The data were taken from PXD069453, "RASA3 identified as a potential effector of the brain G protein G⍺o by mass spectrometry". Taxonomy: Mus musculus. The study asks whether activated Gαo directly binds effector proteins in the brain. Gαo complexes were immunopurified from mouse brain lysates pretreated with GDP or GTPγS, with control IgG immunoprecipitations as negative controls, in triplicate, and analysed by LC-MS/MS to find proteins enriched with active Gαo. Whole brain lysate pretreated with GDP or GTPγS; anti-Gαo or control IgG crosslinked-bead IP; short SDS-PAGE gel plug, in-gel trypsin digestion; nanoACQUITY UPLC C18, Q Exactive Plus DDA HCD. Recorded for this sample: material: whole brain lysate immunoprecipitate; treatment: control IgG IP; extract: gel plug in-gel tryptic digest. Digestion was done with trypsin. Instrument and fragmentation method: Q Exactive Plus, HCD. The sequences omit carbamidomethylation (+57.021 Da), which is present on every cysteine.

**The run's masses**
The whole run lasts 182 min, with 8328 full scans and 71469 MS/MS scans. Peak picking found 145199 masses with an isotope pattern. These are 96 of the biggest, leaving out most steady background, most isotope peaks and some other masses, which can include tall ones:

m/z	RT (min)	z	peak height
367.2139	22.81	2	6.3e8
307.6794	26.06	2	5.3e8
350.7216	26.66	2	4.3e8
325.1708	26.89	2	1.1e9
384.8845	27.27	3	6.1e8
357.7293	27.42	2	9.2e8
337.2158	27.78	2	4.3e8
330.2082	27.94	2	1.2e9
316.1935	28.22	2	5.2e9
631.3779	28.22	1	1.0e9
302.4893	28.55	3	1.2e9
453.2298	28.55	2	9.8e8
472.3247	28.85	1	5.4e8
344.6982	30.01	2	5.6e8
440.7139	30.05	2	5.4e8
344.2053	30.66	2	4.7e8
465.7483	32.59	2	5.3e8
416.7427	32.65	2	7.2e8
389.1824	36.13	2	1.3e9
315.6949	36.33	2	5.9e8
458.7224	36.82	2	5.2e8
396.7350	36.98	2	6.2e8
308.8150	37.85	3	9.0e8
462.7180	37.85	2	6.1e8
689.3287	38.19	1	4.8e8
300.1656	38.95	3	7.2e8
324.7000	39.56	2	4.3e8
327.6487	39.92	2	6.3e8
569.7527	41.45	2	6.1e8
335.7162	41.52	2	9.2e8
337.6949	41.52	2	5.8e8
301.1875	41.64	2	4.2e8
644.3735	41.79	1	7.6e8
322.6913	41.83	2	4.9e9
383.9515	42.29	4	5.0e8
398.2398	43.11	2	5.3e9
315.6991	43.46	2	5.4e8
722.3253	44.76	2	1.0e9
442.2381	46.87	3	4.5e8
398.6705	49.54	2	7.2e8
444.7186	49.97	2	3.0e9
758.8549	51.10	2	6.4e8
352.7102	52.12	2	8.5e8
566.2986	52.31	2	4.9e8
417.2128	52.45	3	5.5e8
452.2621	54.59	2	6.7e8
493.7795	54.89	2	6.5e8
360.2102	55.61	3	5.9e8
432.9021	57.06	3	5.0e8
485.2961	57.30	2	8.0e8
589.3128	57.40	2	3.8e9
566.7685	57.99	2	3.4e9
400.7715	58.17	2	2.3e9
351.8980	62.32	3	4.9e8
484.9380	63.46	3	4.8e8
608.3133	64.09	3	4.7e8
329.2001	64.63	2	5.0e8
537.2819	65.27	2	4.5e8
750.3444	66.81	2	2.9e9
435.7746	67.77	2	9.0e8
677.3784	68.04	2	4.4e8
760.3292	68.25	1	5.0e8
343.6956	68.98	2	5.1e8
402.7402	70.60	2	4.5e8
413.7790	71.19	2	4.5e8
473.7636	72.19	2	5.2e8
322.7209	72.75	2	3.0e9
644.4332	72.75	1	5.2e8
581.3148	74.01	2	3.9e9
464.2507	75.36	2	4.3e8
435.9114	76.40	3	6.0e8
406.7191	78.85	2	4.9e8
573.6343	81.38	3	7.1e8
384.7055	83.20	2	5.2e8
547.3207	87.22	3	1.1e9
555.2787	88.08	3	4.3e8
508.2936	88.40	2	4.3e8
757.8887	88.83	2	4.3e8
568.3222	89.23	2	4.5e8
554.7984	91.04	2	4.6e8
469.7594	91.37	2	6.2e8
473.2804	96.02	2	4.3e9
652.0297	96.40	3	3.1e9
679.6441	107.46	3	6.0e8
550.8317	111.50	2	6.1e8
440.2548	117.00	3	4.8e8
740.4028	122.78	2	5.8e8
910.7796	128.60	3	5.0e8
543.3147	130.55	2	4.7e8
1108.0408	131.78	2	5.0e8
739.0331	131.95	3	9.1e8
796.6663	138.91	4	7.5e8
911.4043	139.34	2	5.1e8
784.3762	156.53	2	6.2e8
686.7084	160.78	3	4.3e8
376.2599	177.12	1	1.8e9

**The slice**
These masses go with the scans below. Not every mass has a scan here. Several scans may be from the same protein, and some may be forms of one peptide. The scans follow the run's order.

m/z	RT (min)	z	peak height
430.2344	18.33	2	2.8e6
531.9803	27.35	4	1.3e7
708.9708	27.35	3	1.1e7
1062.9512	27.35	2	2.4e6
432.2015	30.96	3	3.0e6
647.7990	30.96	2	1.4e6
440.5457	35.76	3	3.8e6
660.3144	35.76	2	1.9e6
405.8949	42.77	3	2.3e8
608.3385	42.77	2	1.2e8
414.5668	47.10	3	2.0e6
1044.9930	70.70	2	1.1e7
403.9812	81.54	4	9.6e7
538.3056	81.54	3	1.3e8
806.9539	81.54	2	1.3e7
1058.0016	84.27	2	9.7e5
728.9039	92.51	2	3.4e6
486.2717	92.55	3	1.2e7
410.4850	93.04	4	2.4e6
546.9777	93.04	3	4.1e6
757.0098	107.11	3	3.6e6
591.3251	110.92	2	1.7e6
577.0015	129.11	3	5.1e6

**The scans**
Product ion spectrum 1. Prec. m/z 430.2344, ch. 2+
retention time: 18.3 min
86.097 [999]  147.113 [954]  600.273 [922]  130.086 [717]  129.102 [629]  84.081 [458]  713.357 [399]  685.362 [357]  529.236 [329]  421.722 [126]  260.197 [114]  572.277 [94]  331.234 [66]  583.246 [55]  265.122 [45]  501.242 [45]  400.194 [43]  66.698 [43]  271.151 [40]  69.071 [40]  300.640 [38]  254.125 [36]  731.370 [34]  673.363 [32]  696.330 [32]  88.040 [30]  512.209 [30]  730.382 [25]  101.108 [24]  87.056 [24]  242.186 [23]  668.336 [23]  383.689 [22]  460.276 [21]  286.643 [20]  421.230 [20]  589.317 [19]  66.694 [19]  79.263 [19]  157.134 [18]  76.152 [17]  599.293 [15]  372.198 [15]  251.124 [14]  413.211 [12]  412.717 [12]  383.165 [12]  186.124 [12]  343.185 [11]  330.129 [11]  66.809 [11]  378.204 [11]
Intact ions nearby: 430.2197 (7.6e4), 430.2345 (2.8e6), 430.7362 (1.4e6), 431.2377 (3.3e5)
Identified fragments:
147.113  y1+ +K
260.197  y2+ +I
331.234  y3+ +A
460.276  y4+ +E
589.317  y5+ +E
271.151  b2+ +NR
400.194  b3+ +E
529.236  b4+ +E
265.122  b4++
600.273  b5+ +A
300.640  b5++
713.357  b6+ +I
129.102  y1-H2O+
130.086  y1-NH3+
242.186  y2-H2O+
254.125  b2-NH3+
383.165  b3-NH3+
512.209  b4-NH3+
583.246  b5-NH3+
696.330  b6-NH3+
87.056  a1+
372.198  a3+
501.242  a4+
572.277  a5+
685.362  a6+
421.230  precursor-H2O++
421.722  precursor-NH3++
330.129  internal EEA
84.081  immonium K-NH3
86.097  immonium L/I
101.108  immonium K
Candidate peptides:
1. NREEAIK (0.99)
From: Myosin-9 (Myh9, Q8VDD5)

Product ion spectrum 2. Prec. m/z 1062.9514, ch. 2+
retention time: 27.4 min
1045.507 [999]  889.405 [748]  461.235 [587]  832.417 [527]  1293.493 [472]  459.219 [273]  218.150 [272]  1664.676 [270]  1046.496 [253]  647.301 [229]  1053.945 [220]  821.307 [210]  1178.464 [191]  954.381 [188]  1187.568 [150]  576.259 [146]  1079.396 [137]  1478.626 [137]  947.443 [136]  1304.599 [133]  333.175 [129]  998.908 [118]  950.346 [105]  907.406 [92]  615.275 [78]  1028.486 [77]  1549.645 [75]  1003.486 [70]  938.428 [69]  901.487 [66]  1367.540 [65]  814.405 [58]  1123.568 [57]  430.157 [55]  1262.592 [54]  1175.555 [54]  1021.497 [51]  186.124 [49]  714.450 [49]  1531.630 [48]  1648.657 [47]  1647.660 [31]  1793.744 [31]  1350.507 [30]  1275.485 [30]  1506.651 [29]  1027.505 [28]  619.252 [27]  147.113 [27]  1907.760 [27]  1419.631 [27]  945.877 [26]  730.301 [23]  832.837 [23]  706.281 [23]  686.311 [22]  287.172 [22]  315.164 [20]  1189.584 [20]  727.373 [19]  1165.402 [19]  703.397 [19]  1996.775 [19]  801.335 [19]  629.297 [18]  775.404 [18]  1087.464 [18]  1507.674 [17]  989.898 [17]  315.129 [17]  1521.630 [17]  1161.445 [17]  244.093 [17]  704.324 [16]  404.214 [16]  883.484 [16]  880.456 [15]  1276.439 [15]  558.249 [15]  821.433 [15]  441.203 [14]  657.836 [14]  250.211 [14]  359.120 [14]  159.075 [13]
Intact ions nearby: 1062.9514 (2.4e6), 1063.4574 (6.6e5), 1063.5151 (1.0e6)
Identified fragments:
147.113  y1+ +K
218.150  y2+ +A
333.175  y3+ +D
404.214  y4+ +A
461.235  y5+ +G
576.259  y6+ +D
647.301  y7+ +A
775.404  y8+ +K
832.417  y9+ +G
947.443  y10+ +D
1046.496  y11+ +V
1175.555  y12+ +E
1304.599  y13+ +E
1419.631  y14+ +D
1506.651  y15+ +S
1996.775  y20+
998.908  y20++
186.124  b2+ +KG
287.172  b3+ +T
459.219  b5+ +GD
619.252  b6+ +C
706.281  b7+ +S
821.307  b8+ +D
950.346  b9+ +E
1079.396  b10+ +E
1178.464  b11+ +V
1293.493  b12+ +D
1350.507  b13+ +G
1478.626  b14+ +K
1549.645  b15+ +A
1664.676  b16+ +D
832.837  b16++
1907.760  b19+ +GAD
954.381  b19++
989.898  b20++ +A
315.164  y3-H2O+
558.249  y6-H2O+
629.297  y7-H2O+
814.405  y9-H2O+
1028.486  y11-H2O+
1648.657  y16-H2O+
441.203  b5-H2O+
1161.445  b11-NH3+
1275.485  b12-H2O+
1531.630  b15-H2O+
1647.660  b16-NH3+
945.877  b19-NH3++
1053.945  precursor-H2O++
159.075  internal GT
244.093  internal ADG
315.129  internal ADGA
359.120  internal DGAD
Candidate peptides:
1. KGTGDCSDEEVDGKADGADAK (0.99)
From: Myosin-9 (Myh9, Q8VDD5)

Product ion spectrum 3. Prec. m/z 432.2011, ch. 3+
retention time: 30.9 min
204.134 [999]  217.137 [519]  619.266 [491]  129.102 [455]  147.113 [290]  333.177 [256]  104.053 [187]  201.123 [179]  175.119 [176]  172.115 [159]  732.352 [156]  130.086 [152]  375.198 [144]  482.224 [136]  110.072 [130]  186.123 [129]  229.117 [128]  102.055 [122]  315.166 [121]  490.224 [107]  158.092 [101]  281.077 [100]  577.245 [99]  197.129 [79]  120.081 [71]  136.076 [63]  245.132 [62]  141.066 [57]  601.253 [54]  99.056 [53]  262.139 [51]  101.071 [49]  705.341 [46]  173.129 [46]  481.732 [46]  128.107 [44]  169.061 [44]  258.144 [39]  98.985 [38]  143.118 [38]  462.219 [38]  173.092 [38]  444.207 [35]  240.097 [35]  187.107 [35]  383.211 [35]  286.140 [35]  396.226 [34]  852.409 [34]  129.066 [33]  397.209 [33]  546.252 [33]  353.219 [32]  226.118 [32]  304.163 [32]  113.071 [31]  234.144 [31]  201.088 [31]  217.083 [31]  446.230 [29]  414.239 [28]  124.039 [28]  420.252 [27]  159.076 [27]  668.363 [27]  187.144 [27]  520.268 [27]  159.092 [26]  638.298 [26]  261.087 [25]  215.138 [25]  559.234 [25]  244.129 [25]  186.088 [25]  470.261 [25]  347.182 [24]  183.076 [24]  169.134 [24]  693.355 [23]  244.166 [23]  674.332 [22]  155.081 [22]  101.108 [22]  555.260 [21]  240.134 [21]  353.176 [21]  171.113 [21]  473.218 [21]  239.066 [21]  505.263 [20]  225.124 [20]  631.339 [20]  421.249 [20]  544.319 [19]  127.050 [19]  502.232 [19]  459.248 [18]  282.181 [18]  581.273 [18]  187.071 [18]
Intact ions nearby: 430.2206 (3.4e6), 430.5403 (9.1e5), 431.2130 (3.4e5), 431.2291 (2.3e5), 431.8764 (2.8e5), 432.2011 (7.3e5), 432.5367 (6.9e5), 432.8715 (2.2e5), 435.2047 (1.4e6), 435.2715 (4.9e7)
Identified fragments:
147.113  y1+ +K
262.139  y2+ +D
333.177  y3+ +A
462.219  y4+ +Q(+0.98)
577.245  y5+ +D
705.341  y6+ +K
353.176  y6++
852.409  y7+ +F
555.260  y9++ +EQ
186.088  b2+ +NA
129.102  y1-H2O+
130.086  y1-NH3+
244.129  y2-H2O+
315.166  y3-H2O+
444.207  y4-H2O+
559.234  y5-H2O+
481.732  y8-H2O++
482.224  y8-NH3++
546.252  y9-H2O++
169.061  b2-NH3+
158.092  a2+
101.071  immonium Q
101.108  immonium K
102.055  immonium E
120.081  immonium F
Candidate peptides:
1. NAEQFKDQ(+0.98)ADK (0.99)
From: Myosin-9 (Myh9, Q8VDD5)

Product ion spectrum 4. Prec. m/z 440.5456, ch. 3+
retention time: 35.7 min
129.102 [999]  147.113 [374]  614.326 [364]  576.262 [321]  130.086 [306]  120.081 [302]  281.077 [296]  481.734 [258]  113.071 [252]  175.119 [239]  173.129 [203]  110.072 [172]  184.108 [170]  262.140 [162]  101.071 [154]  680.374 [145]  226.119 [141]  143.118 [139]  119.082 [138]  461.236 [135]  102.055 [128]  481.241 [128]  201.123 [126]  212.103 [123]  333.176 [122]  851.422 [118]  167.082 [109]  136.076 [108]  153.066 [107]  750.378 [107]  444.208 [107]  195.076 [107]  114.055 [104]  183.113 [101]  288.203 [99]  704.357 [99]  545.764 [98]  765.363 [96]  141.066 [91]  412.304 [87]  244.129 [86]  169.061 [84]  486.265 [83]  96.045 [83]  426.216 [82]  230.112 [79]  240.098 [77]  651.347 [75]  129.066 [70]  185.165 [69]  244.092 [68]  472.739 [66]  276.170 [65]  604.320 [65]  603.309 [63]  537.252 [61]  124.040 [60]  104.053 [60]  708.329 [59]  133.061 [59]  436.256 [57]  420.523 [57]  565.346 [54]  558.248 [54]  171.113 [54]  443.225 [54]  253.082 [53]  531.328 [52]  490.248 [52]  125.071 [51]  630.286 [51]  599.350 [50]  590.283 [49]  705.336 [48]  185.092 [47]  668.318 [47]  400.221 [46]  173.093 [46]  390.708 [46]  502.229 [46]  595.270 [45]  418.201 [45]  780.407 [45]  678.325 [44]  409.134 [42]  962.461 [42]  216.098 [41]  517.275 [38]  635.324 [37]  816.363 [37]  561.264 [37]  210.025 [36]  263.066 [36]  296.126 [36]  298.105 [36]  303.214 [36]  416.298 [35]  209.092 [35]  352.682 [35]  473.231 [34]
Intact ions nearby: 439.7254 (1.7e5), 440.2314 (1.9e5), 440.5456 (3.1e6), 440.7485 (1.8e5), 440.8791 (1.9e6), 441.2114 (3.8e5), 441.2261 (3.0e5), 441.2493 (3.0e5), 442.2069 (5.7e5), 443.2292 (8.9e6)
Compared with scan 3, this peptide measures about 25.03 Da heavier. Recurring here: scan 3's y1+, y2+ and y3+.
Identified fragments:
147.113  y1+ +K
262.140  y2+ +D
333.176  y3+ +A
461.236  y4+ +Q
576.262  y5+ +D
704.357  y6+ +K
352.682  y6++
851.422  y7+ +F
426.216  y7++
490.248  y8++ +Q
590.283  y10++ +AE
141.066  b1+ +(+26.02)-N
212.103  b2+ +A
129.102  y1-H2O+
130.086  y1-NH3+
244.129  y2-H2O+
443.225  y4-H2O+
444.208  y4-NH3+
558.248  y5-H2O+
962.461  y8-NH3+
481.241  y8-H2O++
481.734  y8-NH3++
545.764  y9-H2O++
195.076  b2-NH3+
113.071  a1+
184.108  a2+
101.071  immonium Q
102.055  immonium E
120.081  immonium F
Candidate peptides:
1. (+26.02)-NAEQFKDQADK (0.85)
2. none of these (0.15)
From: Myosin-9 (Myh9, Q8VDD5)

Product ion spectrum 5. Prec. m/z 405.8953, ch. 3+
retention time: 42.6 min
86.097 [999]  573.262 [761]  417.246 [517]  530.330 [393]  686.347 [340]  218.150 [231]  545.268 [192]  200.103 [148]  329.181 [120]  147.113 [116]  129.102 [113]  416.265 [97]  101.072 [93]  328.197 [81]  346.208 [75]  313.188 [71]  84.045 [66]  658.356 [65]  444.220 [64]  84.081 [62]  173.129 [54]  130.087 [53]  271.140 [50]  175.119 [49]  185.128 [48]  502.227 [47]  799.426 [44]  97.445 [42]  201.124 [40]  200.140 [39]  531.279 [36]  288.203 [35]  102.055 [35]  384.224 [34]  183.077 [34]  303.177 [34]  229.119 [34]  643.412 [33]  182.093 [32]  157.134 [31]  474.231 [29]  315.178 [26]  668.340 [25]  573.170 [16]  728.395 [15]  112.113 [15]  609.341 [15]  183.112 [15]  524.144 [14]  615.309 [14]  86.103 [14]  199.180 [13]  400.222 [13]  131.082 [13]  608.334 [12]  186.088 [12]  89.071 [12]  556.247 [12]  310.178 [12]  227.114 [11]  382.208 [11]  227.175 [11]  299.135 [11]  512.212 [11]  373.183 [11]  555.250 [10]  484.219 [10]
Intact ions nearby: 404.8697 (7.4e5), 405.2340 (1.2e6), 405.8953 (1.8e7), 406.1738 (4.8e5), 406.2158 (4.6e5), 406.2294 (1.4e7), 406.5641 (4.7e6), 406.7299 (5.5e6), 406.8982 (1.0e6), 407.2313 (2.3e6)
Identified fragments:
147.113  y1+ +K
218.150  y2+ +A
346.208  y3+ +Q
417.246  y4+ +A
530.330  y5+ +L
643.412  y6+ +I
315.178  b3+ +ASR
444.220  b4+ +E
573.262  b5+ +E
686.347  b6+ +I
799.426  b7+ +L
400.222  b7++
129.102  y1-H2O+
130.087  y1-NH3+
200.140  y2-H2O+
201.124  y2-NH3+
328.197  y3-H2O+
329.181  y3-NH3+
555.250  b5-H2O+
668.340  b6-H2O+
131.082  a2+
545.268  a5+
658.356  a6+
608.334  precursor++
157.134  internal LA-CO
185.128  internal LA
199.180  internal IL-CO
200.103  internal AQ
227.175  internal IL
271.140  internal AQA
313.188  internal LAQ
373.183  internal SRE
384.224  internal LAQA
502.227  internal SREE
84.045  immonium E-H2O
84.081  immonium K-NH3
86.097  immonium L/I
101.072  immonium Q
102.055  immonium E
Candidate peptides:
1. ASREEILAQAK (0.99)
From: Myosin-9 (Myh9, Q8VDD5)

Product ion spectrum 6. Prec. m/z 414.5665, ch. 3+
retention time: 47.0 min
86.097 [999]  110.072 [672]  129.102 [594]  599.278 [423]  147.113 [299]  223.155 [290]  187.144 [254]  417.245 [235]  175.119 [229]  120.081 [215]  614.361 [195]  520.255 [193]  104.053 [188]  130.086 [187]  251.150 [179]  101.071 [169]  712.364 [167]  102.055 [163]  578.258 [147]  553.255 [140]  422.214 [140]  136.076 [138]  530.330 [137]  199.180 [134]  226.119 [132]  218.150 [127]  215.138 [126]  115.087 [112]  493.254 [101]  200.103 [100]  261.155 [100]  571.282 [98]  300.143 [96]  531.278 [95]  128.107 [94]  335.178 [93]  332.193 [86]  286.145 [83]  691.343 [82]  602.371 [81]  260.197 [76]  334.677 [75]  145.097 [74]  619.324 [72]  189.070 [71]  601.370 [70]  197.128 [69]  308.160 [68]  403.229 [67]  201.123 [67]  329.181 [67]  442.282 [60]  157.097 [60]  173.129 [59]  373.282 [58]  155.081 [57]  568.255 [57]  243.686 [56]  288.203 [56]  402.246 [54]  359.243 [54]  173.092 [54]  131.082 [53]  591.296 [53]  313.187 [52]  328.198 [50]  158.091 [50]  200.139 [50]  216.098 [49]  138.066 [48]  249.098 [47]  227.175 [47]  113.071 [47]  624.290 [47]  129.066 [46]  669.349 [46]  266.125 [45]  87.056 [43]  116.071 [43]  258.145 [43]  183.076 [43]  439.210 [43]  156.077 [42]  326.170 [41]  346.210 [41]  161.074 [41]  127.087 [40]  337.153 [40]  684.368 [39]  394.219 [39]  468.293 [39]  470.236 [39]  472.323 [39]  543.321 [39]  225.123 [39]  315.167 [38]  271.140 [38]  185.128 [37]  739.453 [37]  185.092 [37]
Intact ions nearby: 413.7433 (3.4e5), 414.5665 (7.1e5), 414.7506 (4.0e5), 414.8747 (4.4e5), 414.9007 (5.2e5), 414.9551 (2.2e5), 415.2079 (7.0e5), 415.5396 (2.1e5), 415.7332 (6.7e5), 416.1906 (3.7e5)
Relative to scan 5, this peptide measures about 26.01 Da heavier. Shared peaks include scan 5's y1+, y2+, y3+, y4+ and y5+. Moved by the same mass: scan 5's b4+ to 470.236, b5+ to 599.278, b6+ to 712.364.
Identified fragments:
147.113  y1+ +K
218.150  y2+ +A
346.210  y3+ +Q
417.245  y4+ +A
530.330  y5+ +L
185.092  b2+ +(+26.02)-AS
470.236  b4+ +RE
599.278  b5+ +E
300.143  b5++
712.364  b6+ +I
129.102  y1-H2O+
130.086  y1-NH3+
200.139  y2-H2O+
201.123  y2-NH3+
328.198  y3-H2O+
329.181  y3-NH3+
157.097  a2+
571.282  a5+
684.368  a6+
271.140  internal AQA
313.187  internal LAQ
86.097  immonium L/I
101.071  immonium Q
102.055  immonium E
Candidate peptides:
1. (+26.02)-ASREEILAQAK (0.80)
2. none of these (0.20)
From: Myosin-9 (Myh9, Q8VDD5), if the peptide is right

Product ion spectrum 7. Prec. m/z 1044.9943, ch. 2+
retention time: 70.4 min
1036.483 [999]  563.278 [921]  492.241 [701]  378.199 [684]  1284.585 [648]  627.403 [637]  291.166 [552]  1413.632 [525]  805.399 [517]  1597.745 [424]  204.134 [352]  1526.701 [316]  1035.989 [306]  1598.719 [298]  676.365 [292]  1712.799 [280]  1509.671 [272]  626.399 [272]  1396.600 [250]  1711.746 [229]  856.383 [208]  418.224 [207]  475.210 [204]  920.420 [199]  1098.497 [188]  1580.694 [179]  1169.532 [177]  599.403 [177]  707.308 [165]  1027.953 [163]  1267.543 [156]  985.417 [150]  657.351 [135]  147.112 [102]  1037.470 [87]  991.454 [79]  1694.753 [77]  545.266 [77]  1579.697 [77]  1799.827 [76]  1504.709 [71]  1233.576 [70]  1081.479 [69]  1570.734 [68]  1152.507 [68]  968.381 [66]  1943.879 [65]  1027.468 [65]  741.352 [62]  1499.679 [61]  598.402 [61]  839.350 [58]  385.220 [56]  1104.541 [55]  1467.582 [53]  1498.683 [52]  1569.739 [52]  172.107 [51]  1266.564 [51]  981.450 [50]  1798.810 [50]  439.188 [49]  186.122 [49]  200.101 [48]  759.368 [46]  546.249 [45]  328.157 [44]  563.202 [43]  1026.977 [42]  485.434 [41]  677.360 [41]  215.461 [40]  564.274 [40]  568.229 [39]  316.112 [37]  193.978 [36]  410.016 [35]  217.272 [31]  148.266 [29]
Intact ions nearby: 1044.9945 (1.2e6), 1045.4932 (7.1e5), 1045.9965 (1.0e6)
Identified fragments:
147.112  y1+ +K
204.134  y2+ +G
291.166  y3+ +S
378.199  y4+ +S
492.241  y5+ +N
563.278  y6+ +A
676.365  y7+ +I
805.399  y8+ +E
920.420  y9+ +D
991.454  y10+ +A
1104.541  y11+ +L
1233.576  y12+ +E
1504.709  y14+ +RD
200.101  b2+ +QA
328.157  b3+ +Q
741.352  b6+ +QER
856.383  b7+ +D
985.417  b8+ +E
1098.497  b9+ +L
1169.532  b10+ +A
1284.585  b11+ +D
1413.632  b12+ +E
707.308  b12++
1526.701  b13+ +I
1597.745  b14+ +A
1711.746  b15+ +N
1798.810  b16+ +S
186.122  y2-H2O+
475.210  y5-NH3+
545.266  y6-H2O+
546.249  y6-NH3+
1943.879  y18-NH3+
439.188  b4-NH3+
568.229  b5-NH3+
839.350  b7-NH3+
968.381  b8-NH3+
1081.479  b9-NH3+
1152.507  b10-NH3+
1266.564  b11-H2O+
1267.543  b11-NH3+
1396.600  b12-NH3+
1509.671  b13-NH3+
1579.697  b14-H2O+
1580.694  b14-NH3+
1694.753  b15-NH3+
172.107  a2+
1569.739  a14+
1035.989  precursor-H2O++
1036.483  precursor-NH3++
316.112  internal ADE
1570.734  a14+ M+1
1799.827  b16+ M+1
Candidate peptides:
1. QAQQERDELADEIANSSGK (0.99)
From: Myosin-9 (Myh9, Q8VDD5)

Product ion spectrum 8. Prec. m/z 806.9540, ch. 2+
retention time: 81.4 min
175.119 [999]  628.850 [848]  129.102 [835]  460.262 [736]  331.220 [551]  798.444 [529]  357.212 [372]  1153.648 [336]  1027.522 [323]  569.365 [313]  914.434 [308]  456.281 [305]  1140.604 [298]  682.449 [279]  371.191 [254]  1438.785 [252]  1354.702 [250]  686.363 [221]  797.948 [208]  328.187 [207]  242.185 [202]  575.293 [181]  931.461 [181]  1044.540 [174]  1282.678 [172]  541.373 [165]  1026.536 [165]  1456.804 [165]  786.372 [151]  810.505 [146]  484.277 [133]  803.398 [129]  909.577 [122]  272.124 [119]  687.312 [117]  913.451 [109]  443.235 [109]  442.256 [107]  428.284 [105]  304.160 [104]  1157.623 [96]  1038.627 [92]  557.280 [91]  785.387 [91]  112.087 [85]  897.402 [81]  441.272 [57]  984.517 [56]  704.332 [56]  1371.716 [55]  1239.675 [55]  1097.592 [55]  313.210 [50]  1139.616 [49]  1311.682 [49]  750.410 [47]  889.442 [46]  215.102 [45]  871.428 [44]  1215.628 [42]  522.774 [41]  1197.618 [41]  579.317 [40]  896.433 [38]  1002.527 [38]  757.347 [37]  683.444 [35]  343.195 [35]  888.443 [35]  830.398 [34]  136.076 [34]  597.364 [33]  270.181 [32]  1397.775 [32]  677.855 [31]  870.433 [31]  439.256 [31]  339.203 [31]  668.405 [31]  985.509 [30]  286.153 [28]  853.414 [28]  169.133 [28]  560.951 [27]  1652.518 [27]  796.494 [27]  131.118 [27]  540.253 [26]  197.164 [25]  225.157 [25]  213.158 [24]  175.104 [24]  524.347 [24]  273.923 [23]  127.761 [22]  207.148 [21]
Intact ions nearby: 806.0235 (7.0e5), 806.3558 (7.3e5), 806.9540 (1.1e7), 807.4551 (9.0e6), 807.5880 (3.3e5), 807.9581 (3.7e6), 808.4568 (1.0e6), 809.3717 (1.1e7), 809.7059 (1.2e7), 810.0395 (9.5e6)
Identified fragments:
175.119  y1+ +R
331.220  y2+ +R
460.262  y3+ +E
575.293  y4+ +D
704.332  y5+ +E
803.398  y6+ +V
931.461  y7+ +Q
1044.540  y8+ +L
522.774  y8++
1157.623  y9+ +L
579.317  y9++
628.850  y10++ +V
1371.716  y11+ +D
686.363  y11++
750.410  y12++ +K
242.185  b2+ +LK
357.212  b3+ +D
456.281  b4+ +V
569.365  b5+ +L
682.449  b6+ +L
810.505  b7+ +Q
909.577  b8+ +V
1038.627  b9+ +E
1153.648  b10+ +D
1282.678  b11+ +E
1438.785  b12+ +R
313.210  y2-H2O+
442.256  y3-H2O+
443.235  y3-NH3+
557.280  y4-H2O+
687.312  y5-NH3+
785.387  y6-H2O+
786.372  y6-NH3+
913.451  y7-H2O+
914.434  y7-NH3+
1026.536  y8-H2O+
1027.522  y8-NH3+
1139.616  y9-H2O+
1140.604  y9-NH3+
1239.675  y10-NH3+
1354.702  y11-NH3+
677.855  y11-NH3++
225.157  b2-NH3+
339.203  b3-H2O+
439.256  b4-NH3+
428.284  a4+
541.373  a5+
797.948  precursor-H2O++
798.444  precursor-NH3++
213.158  internal VL
215.102  internal DV
286.153  internal ER
328.187  internal DVL
343.195  internal KDV
441.272  internal DVLL
112.087  immonium R-NH3
Candidate peptides:
1. LKDVLLQVEDERR (0.99)
From: Myosin-9 (Myh9, Q8VDD5)

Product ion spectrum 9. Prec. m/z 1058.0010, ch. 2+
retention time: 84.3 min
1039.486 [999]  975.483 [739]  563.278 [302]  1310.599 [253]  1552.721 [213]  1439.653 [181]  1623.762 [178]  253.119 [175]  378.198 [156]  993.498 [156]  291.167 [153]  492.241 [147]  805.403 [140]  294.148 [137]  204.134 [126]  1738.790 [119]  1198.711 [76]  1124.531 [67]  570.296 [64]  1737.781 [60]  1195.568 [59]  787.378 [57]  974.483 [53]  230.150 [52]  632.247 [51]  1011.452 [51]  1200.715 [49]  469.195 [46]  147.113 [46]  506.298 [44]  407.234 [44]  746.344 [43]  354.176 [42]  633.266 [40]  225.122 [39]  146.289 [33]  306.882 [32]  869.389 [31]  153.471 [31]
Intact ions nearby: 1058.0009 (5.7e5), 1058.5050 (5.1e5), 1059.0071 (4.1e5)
Relative to scan 7, this peptide measures about 26.01 Da heavier. Recurring here: scan 7's y1+, y2+, y3+, y4+, y5+, y6+ and y8+. Shifted by that mass: that scan's b3+ to 354.176, b8+ to 1011.452, b9+ to 1124.531, b10+ to 1195.568, b11+ to 1310.599.
Identified fragments:
147.113  y1+ +K
204.134  y2+ +G
291.167  y3+ +S
378.198  y4+ +S
492.241  y5+ +N
563.278  y6+ +A
805.403  y8+ +EI
354.176  b3+ +(+26.02)-QAQ
1011.452  b8+
1124.531  b9+ +L
1195.568  b10+ +A
1310.599  b11+ +D
1552.721  b13+ +EI
1623.762  b14+ +A
Candidate peptides:
1. (+26.02)-QAQQERDELADEIANSSGK (0.80)
2. none of these (0.20)
From: Myosin-9 (Myh9, Q8VDD5), if the peptide is right

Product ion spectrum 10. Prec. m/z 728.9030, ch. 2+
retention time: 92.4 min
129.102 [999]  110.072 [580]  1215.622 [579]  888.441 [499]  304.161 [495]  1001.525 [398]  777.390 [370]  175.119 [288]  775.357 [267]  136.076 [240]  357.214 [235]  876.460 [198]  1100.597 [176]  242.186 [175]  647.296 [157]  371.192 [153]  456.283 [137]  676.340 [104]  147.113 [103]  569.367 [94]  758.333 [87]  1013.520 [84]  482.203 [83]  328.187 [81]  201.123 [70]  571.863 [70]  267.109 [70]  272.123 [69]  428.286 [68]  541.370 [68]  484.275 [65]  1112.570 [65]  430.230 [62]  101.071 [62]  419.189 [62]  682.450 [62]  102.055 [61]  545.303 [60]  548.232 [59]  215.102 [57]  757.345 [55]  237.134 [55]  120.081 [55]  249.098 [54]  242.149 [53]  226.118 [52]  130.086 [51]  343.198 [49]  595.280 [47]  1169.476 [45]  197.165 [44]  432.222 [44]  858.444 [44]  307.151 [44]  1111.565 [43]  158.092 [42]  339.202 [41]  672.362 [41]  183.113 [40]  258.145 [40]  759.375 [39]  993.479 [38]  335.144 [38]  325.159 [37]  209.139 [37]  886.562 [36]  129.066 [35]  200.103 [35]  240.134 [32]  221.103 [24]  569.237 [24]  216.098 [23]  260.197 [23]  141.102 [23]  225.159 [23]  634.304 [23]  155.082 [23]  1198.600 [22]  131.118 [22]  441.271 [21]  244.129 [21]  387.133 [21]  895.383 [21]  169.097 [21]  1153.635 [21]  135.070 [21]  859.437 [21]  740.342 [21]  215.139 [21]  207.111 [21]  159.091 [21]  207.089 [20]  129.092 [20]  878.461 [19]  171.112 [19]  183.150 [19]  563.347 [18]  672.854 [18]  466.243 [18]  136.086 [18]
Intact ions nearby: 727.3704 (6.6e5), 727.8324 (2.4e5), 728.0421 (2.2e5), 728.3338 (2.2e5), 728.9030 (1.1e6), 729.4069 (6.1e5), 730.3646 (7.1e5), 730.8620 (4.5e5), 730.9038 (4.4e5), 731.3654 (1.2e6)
Compared with scan 8, this peptide measures about 156.10 Da lighter. Shared peaks include scan 8's b2+, b3+, b4+, b5+, b6+, b10+ and y1+. Shifted by that mass: scan 8's y3+ to 304.161 (y2+ here), y4+ to 419.189 (y3+ here), y5+ to 548.232 (y4+ here), y6+ to 647.296 (y5+ here), y7+ to 775.357 (y6+ here).
Identified fragments:
175.119  y1+ +R
304.161  y2+ +E
419.189  y3+ +D
548.232  y4+ +E
647.296  y5+ +V
775.357  y6+ +Q
888.441  y7+ +L
1001.525  y8+ +L
1100.597  y9+ +V
1215.622  y10+ +D
672.362  y11++ +K
242.186  b2+ +LK
357.214  b3+ +D
456.283  b4+ +V
569.367  b5+ +L
682.450  b6+ +L
1153.635  b10+
158.092  y1-NH3+
757.345  y6-H2O+
758.333  y6-NH3+
1198.600  y10-NH3+
225.159  b2-NH3+
339.202  b3-H2O+
428.286  a4+
541.370  a5+
215.102  internal DV
242.149  internal LQ
244.129  internal KD
328.187  internal DVL
343.198  internal KDV
441.271  internal DVLL
101.071  immonium Q
102.055  immonium E
Candidate peptides:
1. LKDVLLQVEDER (0.99)
From: Myosin-9 (Myh9, Q8VDD5)

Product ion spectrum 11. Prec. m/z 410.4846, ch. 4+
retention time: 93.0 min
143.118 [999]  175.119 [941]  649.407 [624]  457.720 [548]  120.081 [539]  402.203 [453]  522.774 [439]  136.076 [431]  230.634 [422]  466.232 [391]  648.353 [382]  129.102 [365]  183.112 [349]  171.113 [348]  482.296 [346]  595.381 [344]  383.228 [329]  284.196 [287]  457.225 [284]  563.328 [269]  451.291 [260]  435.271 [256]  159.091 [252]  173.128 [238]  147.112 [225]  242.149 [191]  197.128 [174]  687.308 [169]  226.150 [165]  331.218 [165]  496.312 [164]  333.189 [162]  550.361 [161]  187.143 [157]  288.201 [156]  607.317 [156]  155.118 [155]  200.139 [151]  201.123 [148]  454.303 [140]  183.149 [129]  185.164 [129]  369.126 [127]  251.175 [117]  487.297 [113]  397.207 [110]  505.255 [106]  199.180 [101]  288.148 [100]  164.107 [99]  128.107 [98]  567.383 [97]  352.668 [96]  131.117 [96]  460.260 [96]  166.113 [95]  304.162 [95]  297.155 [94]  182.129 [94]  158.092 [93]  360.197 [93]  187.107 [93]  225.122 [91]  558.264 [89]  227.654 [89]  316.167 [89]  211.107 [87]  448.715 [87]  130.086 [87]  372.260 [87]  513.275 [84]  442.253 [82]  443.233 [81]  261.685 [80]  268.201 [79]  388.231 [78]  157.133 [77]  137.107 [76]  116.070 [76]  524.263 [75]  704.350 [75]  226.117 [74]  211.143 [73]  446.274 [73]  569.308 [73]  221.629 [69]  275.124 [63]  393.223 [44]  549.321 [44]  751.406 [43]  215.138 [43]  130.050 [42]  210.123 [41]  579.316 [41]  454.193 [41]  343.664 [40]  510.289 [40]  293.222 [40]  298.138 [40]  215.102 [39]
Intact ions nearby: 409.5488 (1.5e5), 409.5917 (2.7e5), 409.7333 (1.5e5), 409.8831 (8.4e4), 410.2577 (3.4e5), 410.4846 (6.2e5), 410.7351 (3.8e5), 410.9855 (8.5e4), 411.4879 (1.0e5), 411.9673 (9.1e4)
Compared with scan 8, this peptide measures about 26.02 Da heavier. Shared peaks include that scan's y1+, y2+, y3+, y8++ and y9++. Shifted by that mass: scan 8's b2+ to 268.201, b3+ to 383.228, b4+ to 482.296, b5+ to 595.381.
Identified fragments:
175.119  y1+ +R
331.218  y2+ +R
166.113  y2++
460.260  y3+ +E
230.634  y3++
288.148  y4++ +D
352.668  y5++ +E
402.203  y6++ +V
466.232  y7++ +Q
522.774  y8++ +L
579.316  y9++ +L
268.201  b2+ +(+26.02)-LK
383.228  b3+ +D
482.296  b4+ +V
595.381  b5+ +L
158.092  y1-NH3+
442.253  y3-H2O+
443.233  y3-NH3+
221.629  y3-H2O++
558.264  y4-NH3+
687.308  y5-NH3+
343.664  y5-H2O++
457.225  y7-H2O++
457.720  y7-NH3++
251.175  b2-NH3+
183.112  b3-H2O++
454.303  a4+
567.383  a5+
Candidate peptides:
1. (+26.02)-LKDVLLQVEDERR (0.85)
2. none of these (0.15)
From: Myosin-9 (Myh9, Q8VDD5)

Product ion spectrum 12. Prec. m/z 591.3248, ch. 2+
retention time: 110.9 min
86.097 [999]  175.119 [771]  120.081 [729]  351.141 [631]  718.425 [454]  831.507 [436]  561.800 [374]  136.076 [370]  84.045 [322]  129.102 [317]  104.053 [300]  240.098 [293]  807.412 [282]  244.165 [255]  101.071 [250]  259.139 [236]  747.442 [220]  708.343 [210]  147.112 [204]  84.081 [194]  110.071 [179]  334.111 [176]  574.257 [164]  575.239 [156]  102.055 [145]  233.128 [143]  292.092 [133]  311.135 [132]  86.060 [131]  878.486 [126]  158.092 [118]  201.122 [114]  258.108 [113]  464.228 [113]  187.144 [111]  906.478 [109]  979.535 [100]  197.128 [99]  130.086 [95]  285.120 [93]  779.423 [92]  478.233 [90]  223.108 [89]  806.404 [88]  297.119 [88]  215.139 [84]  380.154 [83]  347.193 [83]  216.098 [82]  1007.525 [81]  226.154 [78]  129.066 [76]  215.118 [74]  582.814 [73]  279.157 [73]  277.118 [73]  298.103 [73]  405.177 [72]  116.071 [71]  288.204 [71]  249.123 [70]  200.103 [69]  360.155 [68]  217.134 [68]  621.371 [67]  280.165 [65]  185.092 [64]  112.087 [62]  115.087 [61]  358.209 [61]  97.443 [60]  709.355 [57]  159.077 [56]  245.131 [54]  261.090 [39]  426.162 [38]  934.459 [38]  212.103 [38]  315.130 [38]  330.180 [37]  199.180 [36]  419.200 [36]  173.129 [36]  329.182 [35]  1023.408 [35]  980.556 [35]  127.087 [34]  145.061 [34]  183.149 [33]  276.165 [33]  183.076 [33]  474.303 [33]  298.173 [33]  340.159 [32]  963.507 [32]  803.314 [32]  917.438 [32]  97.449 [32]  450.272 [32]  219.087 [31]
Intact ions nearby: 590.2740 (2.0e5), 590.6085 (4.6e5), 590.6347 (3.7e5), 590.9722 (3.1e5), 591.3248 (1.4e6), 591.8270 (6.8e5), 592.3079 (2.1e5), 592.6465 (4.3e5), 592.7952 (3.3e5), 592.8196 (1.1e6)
Identified fragments:
175.119  y1+ +R
276.165  y2+ +T
474.303  y4+ +VV
621.371  y5+ +F
718.425  y6+ +P
831.507  y7+ +L
351.141  b3+ +RGD(+21.98)
708.343  b6+ +LPF
807.412  b7+ +V
906.478  b8+ +V
1007.525  b9+ +T
158.092  y1-NH3+
259.139  y2-NH3+
358.209  y3-NH3+
334.111  b3-NH3+
878.486  a8+
979.535  a9+
582.814  precursor-NH3++
173.129  internal VT-CO
201.122  internal VT
405.177  internal GD(+21.98)LP
86.097  immonium L/I
112.087  immonium R-NH3
120.081  immonium F
Candidate peptides:
1. RGDLPFVVTR with a sodium ion in place of a proton (+21.982 Da) (unlocalised) (0.90)
From: Myosin-9 (Myh9, Q8VDD5)

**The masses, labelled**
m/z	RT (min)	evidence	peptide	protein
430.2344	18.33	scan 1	NREEAIK	Myh9
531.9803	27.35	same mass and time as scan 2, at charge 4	KGTGDCSDEEVDGKADGADAK	Myh9
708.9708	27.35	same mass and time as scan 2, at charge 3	KGTGDCSDEEVDGKADGADAK	Myh9
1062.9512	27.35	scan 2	KGTGDCSDEEVDGKADGADAK	Myh9
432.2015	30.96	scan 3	NAEQFKDQ(+0.98)ADK	Myh9
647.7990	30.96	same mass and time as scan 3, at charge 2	NAEQFKDQ(+0.98)ADK	Myh9
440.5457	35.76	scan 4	(+26.02)-NAEQFKDQADK	Myh9
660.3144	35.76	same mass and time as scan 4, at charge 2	(+26.02)-NAEQFKDQADK	Myh9
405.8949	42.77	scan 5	ASREEILAQAK	Myh9
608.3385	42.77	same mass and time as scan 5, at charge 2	ASREEILAQAK	Myh9
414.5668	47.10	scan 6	(+26.02)-ASREEILAQAK (uncertain)	Myh9, if the peptide is right
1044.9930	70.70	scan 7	QAQQERDELADEIANSSGK	Myh9
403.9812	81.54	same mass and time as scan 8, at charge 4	LKDVLLQVEDERR	Myh9
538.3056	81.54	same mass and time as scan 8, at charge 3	LKDVLLQVEDERR	Myh9
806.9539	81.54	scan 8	LKDVLLQVEDERR	Myh9
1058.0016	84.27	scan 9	(+26.02)-QAQQERDELADEIANSSGK (uncertain)	Myh9, if the peptide is right
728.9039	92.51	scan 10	LKDVLLQVEDER	Myh9
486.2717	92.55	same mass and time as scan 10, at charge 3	LKDVLLQVEDER	Myh9
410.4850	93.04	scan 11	(+26.02)-LKDVLLQVEDERR	Myh9
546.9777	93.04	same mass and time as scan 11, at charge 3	(+26.02)-LKDVLLQVEDERR	Myh9
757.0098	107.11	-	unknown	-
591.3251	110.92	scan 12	RGDLPFVVTR, carrying a sodium ion in place of a proton (+21.982 Da) at an undetermined site	Myh9
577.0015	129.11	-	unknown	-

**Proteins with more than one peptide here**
- Scans 1, 2, 3, 4, 5, 7, 8, 10, 11 and 12: 8 peptides of Myosin-9 (Myh9, Q8VDD5). These scans cover residues 1632-1638, 1659-1669, 1698-1716, 1844-1867, 1923-1932 and 1937-1957 of its 1960 residues. Scans 6 and 9 may belong here too.